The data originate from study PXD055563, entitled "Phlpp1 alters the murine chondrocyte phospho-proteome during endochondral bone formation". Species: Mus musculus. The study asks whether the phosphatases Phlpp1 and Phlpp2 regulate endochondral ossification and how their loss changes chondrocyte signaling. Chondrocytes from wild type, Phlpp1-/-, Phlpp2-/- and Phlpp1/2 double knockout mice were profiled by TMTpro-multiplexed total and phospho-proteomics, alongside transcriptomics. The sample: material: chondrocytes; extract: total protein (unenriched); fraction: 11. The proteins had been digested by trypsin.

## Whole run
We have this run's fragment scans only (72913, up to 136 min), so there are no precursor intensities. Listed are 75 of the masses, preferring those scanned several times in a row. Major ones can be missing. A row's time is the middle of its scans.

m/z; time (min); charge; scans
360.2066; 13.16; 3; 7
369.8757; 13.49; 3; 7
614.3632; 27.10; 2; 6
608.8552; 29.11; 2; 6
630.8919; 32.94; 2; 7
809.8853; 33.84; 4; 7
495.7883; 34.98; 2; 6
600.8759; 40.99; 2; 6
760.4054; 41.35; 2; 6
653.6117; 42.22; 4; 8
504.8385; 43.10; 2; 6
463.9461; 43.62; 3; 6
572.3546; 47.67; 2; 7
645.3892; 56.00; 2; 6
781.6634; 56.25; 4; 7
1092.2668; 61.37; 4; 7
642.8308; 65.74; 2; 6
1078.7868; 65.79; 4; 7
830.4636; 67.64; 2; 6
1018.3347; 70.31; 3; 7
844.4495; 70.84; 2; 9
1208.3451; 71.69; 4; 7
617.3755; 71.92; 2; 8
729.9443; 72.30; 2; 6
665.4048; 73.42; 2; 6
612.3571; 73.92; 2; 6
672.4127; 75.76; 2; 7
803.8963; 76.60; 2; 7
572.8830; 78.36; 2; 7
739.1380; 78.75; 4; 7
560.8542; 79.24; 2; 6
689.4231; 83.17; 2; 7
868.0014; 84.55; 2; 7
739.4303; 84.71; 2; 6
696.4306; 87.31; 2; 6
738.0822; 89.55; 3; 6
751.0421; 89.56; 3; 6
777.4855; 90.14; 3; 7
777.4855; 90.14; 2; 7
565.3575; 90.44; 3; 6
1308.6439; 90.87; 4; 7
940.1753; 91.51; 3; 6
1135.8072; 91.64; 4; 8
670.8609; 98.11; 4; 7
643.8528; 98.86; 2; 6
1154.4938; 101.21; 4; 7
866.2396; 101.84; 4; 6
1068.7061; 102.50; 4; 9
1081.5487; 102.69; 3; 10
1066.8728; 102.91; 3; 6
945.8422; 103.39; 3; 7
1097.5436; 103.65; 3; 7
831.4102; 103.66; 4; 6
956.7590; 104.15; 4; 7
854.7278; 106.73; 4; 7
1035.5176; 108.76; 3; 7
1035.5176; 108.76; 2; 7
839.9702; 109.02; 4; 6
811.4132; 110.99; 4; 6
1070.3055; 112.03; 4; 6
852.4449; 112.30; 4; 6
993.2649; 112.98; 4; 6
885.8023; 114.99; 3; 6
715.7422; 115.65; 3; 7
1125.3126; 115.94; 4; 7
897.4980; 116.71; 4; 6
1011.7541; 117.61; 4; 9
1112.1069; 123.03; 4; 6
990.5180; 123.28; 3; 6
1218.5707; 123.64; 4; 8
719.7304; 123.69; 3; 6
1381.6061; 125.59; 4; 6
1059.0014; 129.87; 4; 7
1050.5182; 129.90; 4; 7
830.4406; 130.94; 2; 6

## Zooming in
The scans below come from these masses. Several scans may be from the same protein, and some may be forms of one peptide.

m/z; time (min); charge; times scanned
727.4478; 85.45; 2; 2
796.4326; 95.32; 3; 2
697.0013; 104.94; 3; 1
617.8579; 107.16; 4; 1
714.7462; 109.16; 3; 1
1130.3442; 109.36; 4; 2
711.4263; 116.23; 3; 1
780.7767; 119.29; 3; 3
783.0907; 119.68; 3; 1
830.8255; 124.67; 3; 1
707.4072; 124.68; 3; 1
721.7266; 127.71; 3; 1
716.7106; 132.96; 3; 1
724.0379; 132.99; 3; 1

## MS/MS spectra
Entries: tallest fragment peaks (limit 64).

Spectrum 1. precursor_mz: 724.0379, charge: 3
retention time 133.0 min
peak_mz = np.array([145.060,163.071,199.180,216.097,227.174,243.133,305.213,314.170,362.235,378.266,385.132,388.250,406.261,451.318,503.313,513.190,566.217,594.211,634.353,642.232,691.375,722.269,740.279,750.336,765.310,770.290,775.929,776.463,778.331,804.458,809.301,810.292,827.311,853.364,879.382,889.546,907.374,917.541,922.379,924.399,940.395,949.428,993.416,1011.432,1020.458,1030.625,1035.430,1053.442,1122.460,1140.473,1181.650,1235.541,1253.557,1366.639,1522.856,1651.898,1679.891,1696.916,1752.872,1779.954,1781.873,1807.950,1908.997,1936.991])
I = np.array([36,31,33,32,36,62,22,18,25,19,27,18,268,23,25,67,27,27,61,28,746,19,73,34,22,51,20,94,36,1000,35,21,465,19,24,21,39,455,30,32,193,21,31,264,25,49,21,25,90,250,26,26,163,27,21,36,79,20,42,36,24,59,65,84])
Best candidate: [TMTpro]-TPMGLLLEALGQEQEAGS with a sodium ion in place of a proton (+21.982 Da); the site is not settled (prob. 90%)
Source protein: PRA1 family protein 2 (Praf2, Q9JIG8)
Interpreted peaks:
- 145.060: y2-H2O
- 163.071: y2
- 199.180: LL-CO internal
- 216.097: y3-H2O
- 227.174: LL internal
- 243.133: LE internal
- 305.213: tag ion
- 314.170: LEA internal
- 378.266: a1
- 406.261: b1
- 503.313: b2
- 634.353: b3
- 642.232: y6
- 691.375: b4
- 770.290: y7
- 776.463: a5
- 804.458: b5
- 809.301: y8-H2O
- 810.292: y8-NH3
- 827.311: y8
- 889.546: a6
- 917.541: b6
- 922.379: y9-H2O
- 940.395: y9
- 993.416: y10-H2O
- 1011.432: y10
- 1030.625: b7
- 1122.460: y11-H2O
- 1140.473: y11
- 1235.541: y12-H2O
- 1253.557: y12
- 1366.639: y13
- 1651.898: a13
- 1679.891: b13
- 1779.954: a14
- 1807.950: b14
- 1908.997: a15
- 1936.991: b15

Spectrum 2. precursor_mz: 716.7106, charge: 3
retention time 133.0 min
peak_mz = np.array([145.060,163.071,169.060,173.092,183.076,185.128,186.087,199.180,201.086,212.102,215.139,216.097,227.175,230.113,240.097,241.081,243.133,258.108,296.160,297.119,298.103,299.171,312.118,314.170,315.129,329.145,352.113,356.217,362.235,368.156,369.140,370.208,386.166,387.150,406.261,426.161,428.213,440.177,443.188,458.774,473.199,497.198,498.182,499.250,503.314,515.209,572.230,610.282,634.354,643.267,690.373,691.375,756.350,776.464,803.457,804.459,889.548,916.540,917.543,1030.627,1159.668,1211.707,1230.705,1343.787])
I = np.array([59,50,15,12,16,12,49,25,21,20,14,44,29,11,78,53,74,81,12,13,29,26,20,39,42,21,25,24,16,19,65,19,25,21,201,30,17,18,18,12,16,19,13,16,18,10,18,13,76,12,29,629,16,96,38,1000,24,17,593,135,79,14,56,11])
Against scan 1, this peptide measures about 21.98 Da lighter. The peaks in common include that scan's b1, b2, b3, b4, b5, b6, b7 and y2.
Best candidate: [TMTpro]-TPMGLLLEALGQEQEAGS (prob. 99%)
Source protein: PRA1 family protein 2 (Praf2, Q9JIG8)
Interpreted peaks:
- 145.060: y2-H2O
- 163.071: y2
- 173.092: EA-CO internal
- 183.076: EA-H2O internal
- 185.128: AL internal
- 186.087: GQ internal
- 199.180: LL-CO internal
- 201.086: EA internal
- 215.139: LE-CO internal
- 216.097: y3-H2O
- 227.175: LL internal
- 230.113: QE-CO internal
- 240.097: QE-H2O internal
- 243.133: LE internal
- 258.108: QE internal
- 296.160: LEA-H2O internal
- 297.119: GQE-H2O internal
- 299.171: LGQ internal
- 314.170: LEA internal
- 315.129: GQE internal
- 329.145: QEA internal
- 356.217: LLE internal
- 368.156: QEQ-H2O internal
- 369.140: EQE-H2O internal
- 370.208: ALGQ internal
- 386.166: QEQ internal
- 387.150: EQE internal
- 406.261: b1
- 428.213: LGQE internal
- 443.188: GQEQ internal
- 473.199: y5-H2O
- 503.314: b2
- 515.209: QEQE internal
- 634.354: b3
- 691.375: b4
- 776.464: a5
- 804.459: b5
- 889.548: a6
- 917.543: b6
- 1030.627: b7
- 1159.668: b8
- 1230.705: b9
- 1343.787: b10

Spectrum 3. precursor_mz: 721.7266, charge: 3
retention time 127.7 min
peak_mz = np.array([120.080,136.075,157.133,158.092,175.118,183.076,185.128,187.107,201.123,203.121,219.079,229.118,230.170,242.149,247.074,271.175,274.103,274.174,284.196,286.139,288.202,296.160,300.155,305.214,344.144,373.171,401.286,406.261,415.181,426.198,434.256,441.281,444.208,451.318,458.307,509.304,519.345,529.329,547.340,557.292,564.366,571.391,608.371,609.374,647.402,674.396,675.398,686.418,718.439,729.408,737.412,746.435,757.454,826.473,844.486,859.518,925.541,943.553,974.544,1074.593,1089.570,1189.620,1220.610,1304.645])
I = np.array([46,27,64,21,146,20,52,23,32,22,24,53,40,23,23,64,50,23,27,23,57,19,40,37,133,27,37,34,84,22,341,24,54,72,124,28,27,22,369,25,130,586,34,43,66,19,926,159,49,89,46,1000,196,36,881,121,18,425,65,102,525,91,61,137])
Best candidate: [TMTpro]-ELQALDDMVSADIGILR (prob. 99%)
Source protein: RAB6-interacting golgin (Gorab, Q8BRM2)
Interpreted peaks:
- 157.133: AL-CO internal
- 158.092: y1-NH3
- 175.118: y1
- 185.128: AL internal
- 187.107: VS internal
- 201.123: LD-CO internal
- 219.079: DM-CO internal
- 229.118: LD internal
- 242.149: LQ internal
- 247.074: DM internal
- 271.175: y2-NH3
- 274.103: SAD internal
- 284.196: IGI internal
- 286.139: DIG internal
- 288.202: y2
- 300.155: ALD internal
- 305.214: tag ion
- 344.144: LDD internal
- 373.171: VSAD internal
- 401.286: y3
- 406.261: a1
- 415.181: ALDD internal
- 434.256: b1
- 441.281: y4-NH3
- 458.307: y4
- 519.345: a2
- 529.329: b2-H2O
- 547.340: b2
- 571.391: y5
- 647.402: a3
- 675.398: b3
- 686.418: y6
- 718.439: a4
- 729.408: b4-NH3
- 746.435: b4
- 757.454: y7
- 826.473: y8-H2O
- 844.486: y8
- 859.518: b5
- 925.541: y9-H2O
- 943.553: y9
- 974.544: b6
- 1074.593: y10
- 1089.570: b7
- 1189.620: y11
- 1220.610: b8
- 1304.645: y12

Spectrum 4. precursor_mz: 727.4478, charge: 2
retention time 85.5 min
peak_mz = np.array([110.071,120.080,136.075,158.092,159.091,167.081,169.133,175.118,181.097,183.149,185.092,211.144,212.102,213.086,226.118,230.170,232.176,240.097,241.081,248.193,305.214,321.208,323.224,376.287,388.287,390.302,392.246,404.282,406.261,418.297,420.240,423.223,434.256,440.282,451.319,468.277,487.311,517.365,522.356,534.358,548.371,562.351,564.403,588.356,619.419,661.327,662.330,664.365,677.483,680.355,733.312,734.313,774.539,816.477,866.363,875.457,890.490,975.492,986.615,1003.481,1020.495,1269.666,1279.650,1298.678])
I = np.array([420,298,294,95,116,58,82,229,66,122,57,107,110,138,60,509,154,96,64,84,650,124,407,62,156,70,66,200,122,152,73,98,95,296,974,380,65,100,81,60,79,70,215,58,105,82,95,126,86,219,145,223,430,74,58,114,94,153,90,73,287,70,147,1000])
Best candidate: no confident match

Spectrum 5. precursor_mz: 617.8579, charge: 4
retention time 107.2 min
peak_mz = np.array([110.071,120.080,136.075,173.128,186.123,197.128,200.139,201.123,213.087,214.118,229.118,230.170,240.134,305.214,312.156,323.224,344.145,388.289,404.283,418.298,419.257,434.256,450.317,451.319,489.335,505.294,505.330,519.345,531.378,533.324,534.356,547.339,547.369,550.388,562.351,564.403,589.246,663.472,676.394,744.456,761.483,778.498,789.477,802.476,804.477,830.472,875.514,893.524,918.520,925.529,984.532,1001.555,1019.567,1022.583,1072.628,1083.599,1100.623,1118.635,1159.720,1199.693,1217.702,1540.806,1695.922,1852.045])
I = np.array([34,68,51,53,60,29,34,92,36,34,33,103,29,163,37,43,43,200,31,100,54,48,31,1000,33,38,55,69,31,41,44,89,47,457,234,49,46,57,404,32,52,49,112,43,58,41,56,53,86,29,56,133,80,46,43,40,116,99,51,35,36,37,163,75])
Best candidate: K[TMTpro]ENIETVVTGSLDDLVK[TMTpro] (prob. 98%)
Source protein: Superkiller complex protein 8 (Skic8, Q9ERF3)
Interpreted peaks:
- 173.128: TV-CO internal
- 201.123: TV internal
- 229.118: LD internal
- 305.214: tag ion
- 344.145: LDD internal
- 451.319: y1
- 534.356: a2
- 550.388: y2
- 562.351: b2
- 663.472: y3
- 676.394: b3
- 761.483: a4
- 778.498: y4
- 789.477: b4
- 875.514: y5-H2O
- 893.524: y5
- 918.520: b5
- 1001.555: b6-H2O
- 1019.567: b6
- 1100.623: b7-H2O
- 1118.635: b7
- 1199.693: b8-H2O
- 1217.702: b8

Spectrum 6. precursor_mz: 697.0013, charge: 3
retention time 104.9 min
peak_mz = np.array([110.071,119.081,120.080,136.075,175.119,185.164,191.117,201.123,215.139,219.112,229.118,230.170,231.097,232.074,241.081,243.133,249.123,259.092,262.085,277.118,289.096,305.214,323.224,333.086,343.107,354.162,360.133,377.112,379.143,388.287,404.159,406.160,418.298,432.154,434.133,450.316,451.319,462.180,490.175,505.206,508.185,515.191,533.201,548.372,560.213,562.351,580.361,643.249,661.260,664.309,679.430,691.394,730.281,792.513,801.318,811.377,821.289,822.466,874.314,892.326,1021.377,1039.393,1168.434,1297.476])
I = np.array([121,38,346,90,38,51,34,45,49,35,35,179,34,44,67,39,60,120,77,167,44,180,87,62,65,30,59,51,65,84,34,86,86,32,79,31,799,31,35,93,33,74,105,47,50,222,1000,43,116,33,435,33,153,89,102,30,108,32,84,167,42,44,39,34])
Best candidate: TC[Carbamidomethyl]DGVQC[Carbamidomethyl]AFEELVEK[TMTpro] (prob. 99%)
Source protein: Ras-related protein Rab-18 (Rab18, P35293)
Interpreted peaks:
- 120.080: imm F
- 191.117: AF-CO internal
- 201.123: VE-CO internal
- 215.139: EL-CO internal
- 219.112: AF internal
- 229.118: VE internal
- 231.097: EE-CO internal
- 232.074: C[Carbamidomethyl]A internal
- 241.081: EE-H2O internal
- 243.133: EL internal
- 249.123: FE-CO internal
- 259.092: EE internal
- 262.085: b2
- 277.118: FE internal
- 289.096: QC[Carbamidomethyl] internal
- 305.214: tag ion
- 333.086: C[Carbamidomethyl]DG internal
- 360.133: QC[Carbamidomethyl]A internal
- 377.112: b3
- 379.143: C[Carbamidomethyl]AF internal
- 406.160: FEE internal
- 432.154: C[Carbamidomethyl]DGV internal
- 434.133: b4
- 451.319: y1
- 505.206: a5
- 508.185: C[Carbamidomethyl]AFE internal
- 515.191: b5-H2O
- 533.201: b5
- 562.351: y2-H2O
- 580.361: y2
- 643.249: b6-H2O
- 661.260: b6
- 679.430: y3
- 792.513: y4
- 821.289: b7
- 874.314: b8-H2O
- 892.326: b8
- 1021.377: b9-H2O
- 1039.393: b9
- 1168.434: b10
- 1297.476: b11

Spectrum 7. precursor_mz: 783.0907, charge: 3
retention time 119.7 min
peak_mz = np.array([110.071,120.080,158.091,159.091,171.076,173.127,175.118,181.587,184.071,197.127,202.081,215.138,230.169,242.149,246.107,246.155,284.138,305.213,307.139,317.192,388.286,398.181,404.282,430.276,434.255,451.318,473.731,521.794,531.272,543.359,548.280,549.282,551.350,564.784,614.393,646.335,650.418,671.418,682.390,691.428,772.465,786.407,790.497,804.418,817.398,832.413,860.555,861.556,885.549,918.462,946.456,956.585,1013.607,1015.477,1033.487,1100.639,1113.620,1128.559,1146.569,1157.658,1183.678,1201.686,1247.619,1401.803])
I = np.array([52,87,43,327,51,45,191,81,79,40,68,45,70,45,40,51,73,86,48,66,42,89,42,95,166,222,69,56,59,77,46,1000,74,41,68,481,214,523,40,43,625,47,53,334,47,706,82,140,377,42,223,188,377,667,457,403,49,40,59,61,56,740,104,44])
Best candidate: [TMTpro]-EDPWNSITSGALTGAILAAR (prob. 99%)
Source protein: Mitochondrial import inner membrane translocase subunit Tim17-A (Timm17a, Q9Z0V8)
Interpreted peaks:
- 158.091: y1-NH3
- 159.091: imm W
- 175.118: y1
- 184.071: NS-H2O internal
- 197.127: IT-H2O internal
- 202.081: NS internal
- 215.138: IT internal
- 242.149: GAL internal
- 246.107: TSG internal
- 246.155: y2
- 284.138: PW internal
- 305.213: tag ion
- 317.192: y3
- 398.181: PWN internal
- 430.276: y4
- 434.255: b1
- 531.272: b2-H2O
- 543.359: y5
- 549.282: b2
- 614.393: y6
- 646.335: b3
- 671.418: y7
- 772.465: y8
- 804.418: a4
- 832.413: b4
- 885.549: y9
- 918.462: a5
- 946.456: b5
- 956.585: y10
- 1013.607: y11
- 1015.477: b6-H2O
- 1033.487: b6
- 1100.639: y12
- 1128.559: b7-H2O
- 1146.569: b7
- 1183.678: y13-H2O
- 1201.686: y13
- 1247.619: b8
- 1401.803: y15

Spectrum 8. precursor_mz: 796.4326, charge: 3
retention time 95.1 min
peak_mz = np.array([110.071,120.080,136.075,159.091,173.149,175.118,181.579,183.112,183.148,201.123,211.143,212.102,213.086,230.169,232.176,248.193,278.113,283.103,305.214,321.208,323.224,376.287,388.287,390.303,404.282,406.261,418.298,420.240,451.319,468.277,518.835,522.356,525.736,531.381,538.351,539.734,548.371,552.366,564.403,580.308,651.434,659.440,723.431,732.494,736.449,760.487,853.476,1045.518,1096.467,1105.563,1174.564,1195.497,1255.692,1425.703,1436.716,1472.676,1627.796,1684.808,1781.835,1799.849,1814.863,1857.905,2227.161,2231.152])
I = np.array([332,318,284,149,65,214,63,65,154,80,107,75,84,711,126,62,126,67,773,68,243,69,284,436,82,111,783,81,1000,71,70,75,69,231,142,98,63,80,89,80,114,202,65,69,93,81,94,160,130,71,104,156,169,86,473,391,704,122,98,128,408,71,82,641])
Best candidate: [TMTpro]-IIQTPGLWESENQNK[TMTpro] and a sodium ion in place of a proton (+21.982 Da), position not fixed by the fragments (prob. 90%)
Source protein: Ras-related protein Rab-18 (Rab18, P35293)
Interpreted peaks:
- 159.091: imm W
- 305.214: tag ion
- 390.303: a1
- 418.298: b1
- 451.319: y1
- 531.381: b2
- 659.440: b3
- 732.494: a4
- 760.487: b4
- 1045.518: y6
- 1174.564: y7
- 1627.796: y11

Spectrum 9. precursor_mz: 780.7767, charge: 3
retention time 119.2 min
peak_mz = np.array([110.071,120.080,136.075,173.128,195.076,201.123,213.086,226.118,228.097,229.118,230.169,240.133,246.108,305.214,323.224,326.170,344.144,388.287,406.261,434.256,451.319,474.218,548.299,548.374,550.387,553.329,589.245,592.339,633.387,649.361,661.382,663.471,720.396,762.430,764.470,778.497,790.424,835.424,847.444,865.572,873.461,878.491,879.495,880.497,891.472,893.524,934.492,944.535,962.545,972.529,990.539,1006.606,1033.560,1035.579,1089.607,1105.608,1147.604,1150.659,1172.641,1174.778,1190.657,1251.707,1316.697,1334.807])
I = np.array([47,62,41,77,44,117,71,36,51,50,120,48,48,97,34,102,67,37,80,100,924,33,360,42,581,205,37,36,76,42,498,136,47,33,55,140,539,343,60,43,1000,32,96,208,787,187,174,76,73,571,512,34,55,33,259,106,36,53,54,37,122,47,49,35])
Compared with scan 5, the neutral mass is about 128.09 Da lighter. Shared peaks include scan 5's y1, y2, y3, y4 and y5. Moved by the same mass: scan 5's b2 to 434.256 (b1 here), b3 to 548.299 (b2 here), b4 to 661.382 (b3 here), b5 to 790.424 (b4 here), b6 to 891.472 (b5 here).
Best candidate: [TMTpro]-ENIETVVTGSLDDLVK[TMTpro] (prob. 99%)
Source protein: Superkiller complex protein 8 (Skic8, Q9ERF3)
Interpreted peaks:
- 173.128: TV-CO internal
- 201.123: TV internal
- 228.097: TGS-H2O internal
- 229.118: LD internal
- 246.108: TGS internal
- 305.214: tag ion
- 344.144: LDD internal
- 406.261: a1
- 434.256: b1
- 451.319: y1
- 548.299: b2
- 550.387: y2
- 633.387: a3
- 661.382: b3
- 663.471: y3
- 762.430: a4
- 778.497: y4
- 790.424: b4
- 873.461: b5-H2O
- 891.472: b5
- 893.524: y5
- 962.545: a6
- 972.529: b6-H2O
- 990.539: b6
- 1006.606: y6
- 1089.607: b7
- 1150.659: y8
- 1172.641: b8-H2O
- 1190.657: b8
- 1251.707: y9
- 1316.697: b10-H2O

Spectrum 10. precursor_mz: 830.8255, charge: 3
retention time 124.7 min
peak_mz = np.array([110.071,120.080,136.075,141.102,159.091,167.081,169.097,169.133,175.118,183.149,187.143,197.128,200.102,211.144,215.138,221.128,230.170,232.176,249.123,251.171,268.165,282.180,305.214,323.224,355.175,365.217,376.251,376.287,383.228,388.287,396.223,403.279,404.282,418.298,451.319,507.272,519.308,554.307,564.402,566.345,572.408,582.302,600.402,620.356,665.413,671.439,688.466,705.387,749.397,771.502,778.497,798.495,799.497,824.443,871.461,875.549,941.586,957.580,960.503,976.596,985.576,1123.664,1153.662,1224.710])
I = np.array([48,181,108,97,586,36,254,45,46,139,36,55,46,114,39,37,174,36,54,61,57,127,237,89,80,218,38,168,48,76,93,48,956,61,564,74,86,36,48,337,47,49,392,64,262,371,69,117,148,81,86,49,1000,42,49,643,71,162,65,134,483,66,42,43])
Best candidate: [TMTpro]-VPVAQWPALTFTPLVDK[TMTpro] (prob. 99%)
Source protein: Lysine-specific demethylase 3B (Kdm3b, Q6ZPY7)
Interpreted peaks:
- 120.080: imm F
- 141.102: PA-CO internal
- 159.091: imm W
- 169.097: PA internal
- 169.133: PV-CO internal
- 183.149: PL-CO internal
- 187.143: LT-CO internal
- 197.128: PV internal
- 200.102: AQ internal
- 211.144: PL internal
- 215.138: LT internal
- 221.128: TF-CO internal
- 249.123: TF internal
- 268.165: PVA internal
- 282.180: PAL internal
- 305.214: tag ion
- 355.175: WPA internal
- 376.287: a1
- 383.228: PALT internal
- 396.223: PVAQ internal
- 404.282: b1
- 451.319: y1
- 566.345: y2
- 572.408: a3
- 582.302: PVAQW internal
- 600.402: b3
- 665.413: y3
- 671.439: b4
- 771.502: a5
- 778.497: y4
- 799.497: b5
- 875.549: y5
- 957.580: a6
- 976.596: y6
- 985.576: b6
- 1123.664: y7
- 1153.662: b8
- 1224.710: y8

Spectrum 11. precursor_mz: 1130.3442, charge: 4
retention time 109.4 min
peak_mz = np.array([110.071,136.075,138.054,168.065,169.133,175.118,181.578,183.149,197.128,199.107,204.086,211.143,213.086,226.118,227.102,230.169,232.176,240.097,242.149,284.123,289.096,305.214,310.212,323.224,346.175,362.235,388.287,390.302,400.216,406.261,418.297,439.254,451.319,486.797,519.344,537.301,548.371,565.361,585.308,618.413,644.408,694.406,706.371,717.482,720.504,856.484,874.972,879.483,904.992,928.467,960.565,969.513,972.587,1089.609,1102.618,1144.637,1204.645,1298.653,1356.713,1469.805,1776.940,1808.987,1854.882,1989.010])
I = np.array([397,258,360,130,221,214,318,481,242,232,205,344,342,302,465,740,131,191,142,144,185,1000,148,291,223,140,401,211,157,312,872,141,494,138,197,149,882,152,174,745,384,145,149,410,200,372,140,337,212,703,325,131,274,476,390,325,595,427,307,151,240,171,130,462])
Best candidate: [TMTpro]-TLVVQDEPVGGDTPVPFTPYASATGQTPLAPEVGGAENK[TMTpro] (prob. 90%)
Source protein: Lysine-specific demethylase 3B (Kdm3b, Q6ZPY7)
Interpreted peaks:
- 136.075: imm Y
- 305.214: tag ion
- 346.175: PFT internal
- 406.261: b1
- 451.319: y1
- 519.344: b2
- 565.361: y2
- 618.413: b3
- 694.406: y3
- 717.482: b4
- 879.483: y6
- 960.565: b6
- 1089.609: b7
- 1204.645: y9

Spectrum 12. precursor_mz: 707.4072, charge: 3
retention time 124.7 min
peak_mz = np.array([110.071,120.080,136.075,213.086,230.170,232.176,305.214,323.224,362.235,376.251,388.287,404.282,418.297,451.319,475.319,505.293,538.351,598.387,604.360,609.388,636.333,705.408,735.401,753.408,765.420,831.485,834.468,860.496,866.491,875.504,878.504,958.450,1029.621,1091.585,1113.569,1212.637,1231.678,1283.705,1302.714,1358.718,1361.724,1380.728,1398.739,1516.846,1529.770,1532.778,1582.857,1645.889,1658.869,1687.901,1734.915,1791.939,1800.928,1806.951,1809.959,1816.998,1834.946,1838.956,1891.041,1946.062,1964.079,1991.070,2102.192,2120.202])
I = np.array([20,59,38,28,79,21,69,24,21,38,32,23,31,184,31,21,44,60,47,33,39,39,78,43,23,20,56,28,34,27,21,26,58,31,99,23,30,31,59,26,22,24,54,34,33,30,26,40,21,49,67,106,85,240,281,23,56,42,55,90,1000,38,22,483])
Best candidate: [TMTpro]-GLETIASDVVSLASK[TMTpro], carrying a sodium ion in place of a proton (+21.982 Da) at an undetermined site (prob. 90%)
Source protein: Dihydrolipoyllysine-residue acetyltransferase component of pyruvate dehydrogenase complex, mitochondrial (Dlat, Q8BMF4)
Interpreted peaks:
- 305.214: tag ion
- 362.235: b1
- 451.319: y1
- 475.319: b2
- 538.351: y2
- 604.360: b3
- 609.388: y3
- 705.408: b4
- 1113.569: b8
- 1212.637: b9
- 1231.678: y9
- 1302.714: y10
- 1380.728: b11-H2O
- 1398.739: b11
- 1516.846: y12
- 1582.857: b13
- 1645.889: y13
- 2120.202: precursor

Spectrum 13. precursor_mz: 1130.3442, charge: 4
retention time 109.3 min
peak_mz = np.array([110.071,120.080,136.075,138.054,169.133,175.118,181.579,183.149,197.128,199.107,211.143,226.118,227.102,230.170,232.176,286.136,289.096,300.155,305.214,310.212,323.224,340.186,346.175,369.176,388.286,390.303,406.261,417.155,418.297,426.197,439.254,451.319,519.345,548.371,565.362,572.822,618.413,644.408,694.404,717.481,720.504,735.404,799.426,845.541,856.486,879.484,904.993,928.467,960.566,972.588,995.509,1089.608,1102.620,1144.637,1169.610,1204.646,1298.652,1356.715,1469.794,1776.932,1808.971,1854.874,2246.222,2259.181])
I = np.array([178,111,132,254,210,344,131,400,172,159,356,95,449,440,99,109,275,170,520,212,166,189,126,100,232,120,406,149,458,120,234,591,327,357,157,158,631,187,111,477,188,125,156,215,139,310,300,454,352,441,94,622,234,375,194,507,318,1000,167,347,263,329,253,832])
The same precursor as scan 11 and at about the same time. Shared peaks include scan 11's b4, b6, b7, y1, y2, y3, y6 and y9.
Best candidate: [TMTpro]-TLVVQDEPVGGDTPVPFTPYASATGQTPLAPEVGGAENK[TMTpro] (prob. 90%)
Source protein: Lysine-specific demethylase 3B (Kdm3b, Q6ZPY7)
Interpreted peaks:
- 120.080: imm F
- 136.075: imm Y
- 305.214: tag ion
- 346.175: PFT internal
- 406.261: b1
- 426.197: PVGGD internal
- 451.319: y1
- 519.345: b2
- 565.362: y2
- 618.413: b3
- 694.404: y3
- 717.481: b4
- 845.541: b5
- 879.484: y6
- 960.566: b6
- 1089.608: b7
- 1204.646: y9

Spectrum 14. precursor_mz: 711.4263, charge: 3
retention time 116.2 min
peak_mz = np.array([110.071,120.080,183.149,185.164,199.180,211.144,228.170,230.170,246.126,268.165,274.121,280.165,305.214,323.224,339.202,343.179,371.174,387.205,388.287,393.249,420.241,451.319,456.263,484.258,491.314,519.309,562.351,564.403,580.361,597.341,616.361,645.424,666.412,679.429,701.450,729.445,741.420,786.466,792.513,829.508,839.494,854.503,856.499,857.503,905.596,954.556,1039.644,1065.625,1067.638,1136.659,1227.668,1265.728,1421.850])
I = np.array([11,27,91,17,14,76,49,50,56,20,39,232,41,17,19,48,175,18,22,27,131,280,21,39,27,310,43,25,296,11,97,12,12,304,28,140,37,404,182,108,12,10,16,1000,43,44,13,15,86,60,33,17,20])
Best candidate: [TMTpro]-DVPLGAPLC[Carbamidomethyl]IIVEK[TMTpro] (prob. 99%)
Source protein: Dihydrolipoyllysine-residue acetyltransferase component of pyruvate dehydrogenase complex, mitochondrial (Dlat, Q8BMF4)
Interpreted peaks:
- 183.149: PL-CO internal
- 211.144: PL internal
- 246.126: LC[Carbamidomethyl]-CO internal
- 268.165: PLG internal
- 274.121: LC[Carbamidomethyl] internal
- 305.214: tag ion
- 339.202: PLGA internal
- 371.174: PLC[Carbamidomethyl] internal
- 387.205: LC[Carbamidomethyl]I internal
- 420.241: b1
- 451.319: y1
- 484.258: PLC[Carbamidomethyl]I internal
- 491.314: a2
- 519.309: b2
- 562.351: y2-H2O
- 580.361: y2
- 597.341: PLC[Carbamidomethyl]II internal
- 616.361: b3
- 679.429: y3
- 701.450: a4
- 729.445: b4
- 786.466: b5
- 792.513: y4
- 829.508: a6
- 839.494: b6-H2O
- 857.503: b6
- 905.596: y5
- 954.556: b7
- 1039.644: a8
- 1065.625: y6
- 1067.638: b8
- 1227.668: b9

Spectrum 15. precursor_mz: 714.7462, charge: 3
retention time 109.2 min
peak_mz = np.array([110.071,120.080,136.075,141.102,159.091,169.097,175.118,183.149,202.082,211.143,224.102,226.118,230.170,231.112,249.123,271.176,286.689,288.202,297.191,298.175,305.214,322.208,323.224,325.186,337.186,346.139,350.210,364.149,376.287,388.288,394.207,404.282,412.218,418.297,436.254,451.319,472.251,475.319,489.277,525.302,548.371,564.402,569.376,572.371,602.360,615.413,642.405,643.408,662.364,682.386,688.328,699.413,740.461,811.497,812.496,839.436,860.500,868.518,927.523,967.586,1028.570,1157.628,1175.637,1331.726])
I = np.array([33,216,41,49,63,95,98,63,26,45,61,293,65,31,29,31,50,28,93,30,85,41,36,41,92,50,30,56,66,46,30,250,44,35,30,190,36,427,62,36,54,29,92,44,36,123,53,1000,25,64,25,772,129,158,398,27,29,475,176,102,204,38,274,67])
Best candidate: [TMTpro]-VAPAPAGVFTDIPISNIR (prob. 99%)
Source protein: Dihydrolipoyllysine-residue acetyltransferase component of pyruvate dehydrogenase complex, mitochondrial (Dlat, Q8BMF4)
Interpreted peaks:
- 120.080: imm F
- 141.102: AP-CO internal
- 169.097: AP internal
- 175.118: y1
- 183.149: IP-CO internal
- 202.082: SN internal
- 211.143: IP internal
- 226.118: PAG internal
- 231.112: FT-H2O internal
- 249.123: FT internal
- 271.176: y2-NH3
- 288.202: y2
- 298.175: PIS internal
- 305.214: tag ion
- 325.186: PAGV internal
- 337.186: APAP internal
- 346.139: FTD-H2O internal
- 350.210: y6²⁺
- 364.149: FTD internal
- 376.287: a1
- 394.207: PAPAG internal
- 404.282: b1
- 412.218: PISN internal
- 472.251: y4-NH3
- 475.319: b2
- 489.277: y4
- 525.302: PISNI internal
- 572.371: b3
- 602.360: y5
- 615.413: a4
- 643.408: b4
- 682.386: y6-NH3
- 699.413: y6
- 740.461: b5
- 811.497: b6
- 812.496: y7
- 868.518: b7
- 927.523: y8
- 967.586: b8
- 1028.570: y9
- 1157.628: y10-H2O
- 1175.637: y10
- 1331.726: y12

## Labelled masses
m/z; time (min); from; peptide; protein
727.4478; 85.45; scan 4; not assigned; -
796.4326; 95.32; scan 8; [TMTpro]-IIQTPGLWESENQNK[TMTpro] and a sodium ion in place of a proton (+21.982 Da), position not fixed by the fragments; Rab18
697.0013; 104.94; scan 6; TC[Carbamidomethyl]DGVQC[Carbamidomethyl]AFEELVEK[TMTpro]; Rab18
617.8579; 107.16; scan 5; K[TMTpro]ENIETVVTGSLDDLVK[TMTpro]; Skic8
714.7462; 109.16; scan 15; [TMTpro]-VAPAPAGVFTDIPISNIR; Dlat
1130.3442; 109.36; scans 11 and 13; [TMTpro]-TLVVQDEPVGGDTPVPFTPYASATGQTPLAPEVGGAENK[TMTpro]; Kdm3b
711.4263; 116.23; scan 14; [TMTpro]-DVPLGAPLC[Carbamidomethyl]IIVEK[TMTpro]; Dlat
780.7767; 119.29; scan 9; [TMTpro]-ENIETVVTGSLDDLVK[TMTpro]; Skic8
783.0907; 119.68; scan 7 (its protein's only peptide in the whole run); [TMTpro]-EDPWNSITSGALTGAILAAR; Timm17a (rests on one peptide)
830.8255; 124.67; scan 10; [TMTpro]-VPVAQWPALTFTPLVDK[TMTpro]; Kdm3b
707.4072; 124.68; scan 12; [TMTpro]-GLETIASDVVSLASK[TMTpro] with a sodium ion in place of a proton (+21.982 Da) (unlocalised); Dlat
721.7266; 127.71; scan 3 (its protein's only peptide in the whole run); [TMTpro]-ELQALDDMVSADIGILR; Gorab (rests on one peptide)
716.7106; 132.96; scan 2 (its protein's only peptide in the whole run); [TMTpro]-TPMGLLLEALGQEQEAGS; Praf2 (rests on one peptide)
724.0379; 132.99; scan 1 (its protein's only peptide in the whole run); [TMTpro]-TPMGLLLEALGQEQEAGS + a sodium ion in place of a proton (+21.982 Da) (site open); Praf2 (rests on one peptide)

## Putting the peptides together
- Scans 5 and 9: 2 peptides of Superkiller complex protein 8 (Skic8, Q9ERF3). These scans cover residues 29-45 of its 305 residues.
- Scans 6 and 8: 2 peptides of Ras-related protein Rab-18 (Rab18, P35293). These scans cover residues 154-183 of its 206 residues.
- Scans 10, 11 and 13: 2 peptides of Lysine-specific demethylase 3B (Kdm3b, Q6ZPY7). These scans cover residues 113-129 and 367-405 of its 1762 residues.
- Scans 12, 14 and 15: 3 peptides of Dihydrolipoyllysine-residue acetyltransferase component of pyruvate dehydrogenase complex, mitochondrial (Dlat, Q8BMF4). These scans cover residues 282-295, 407-424 and 528-542 of its 642 residues.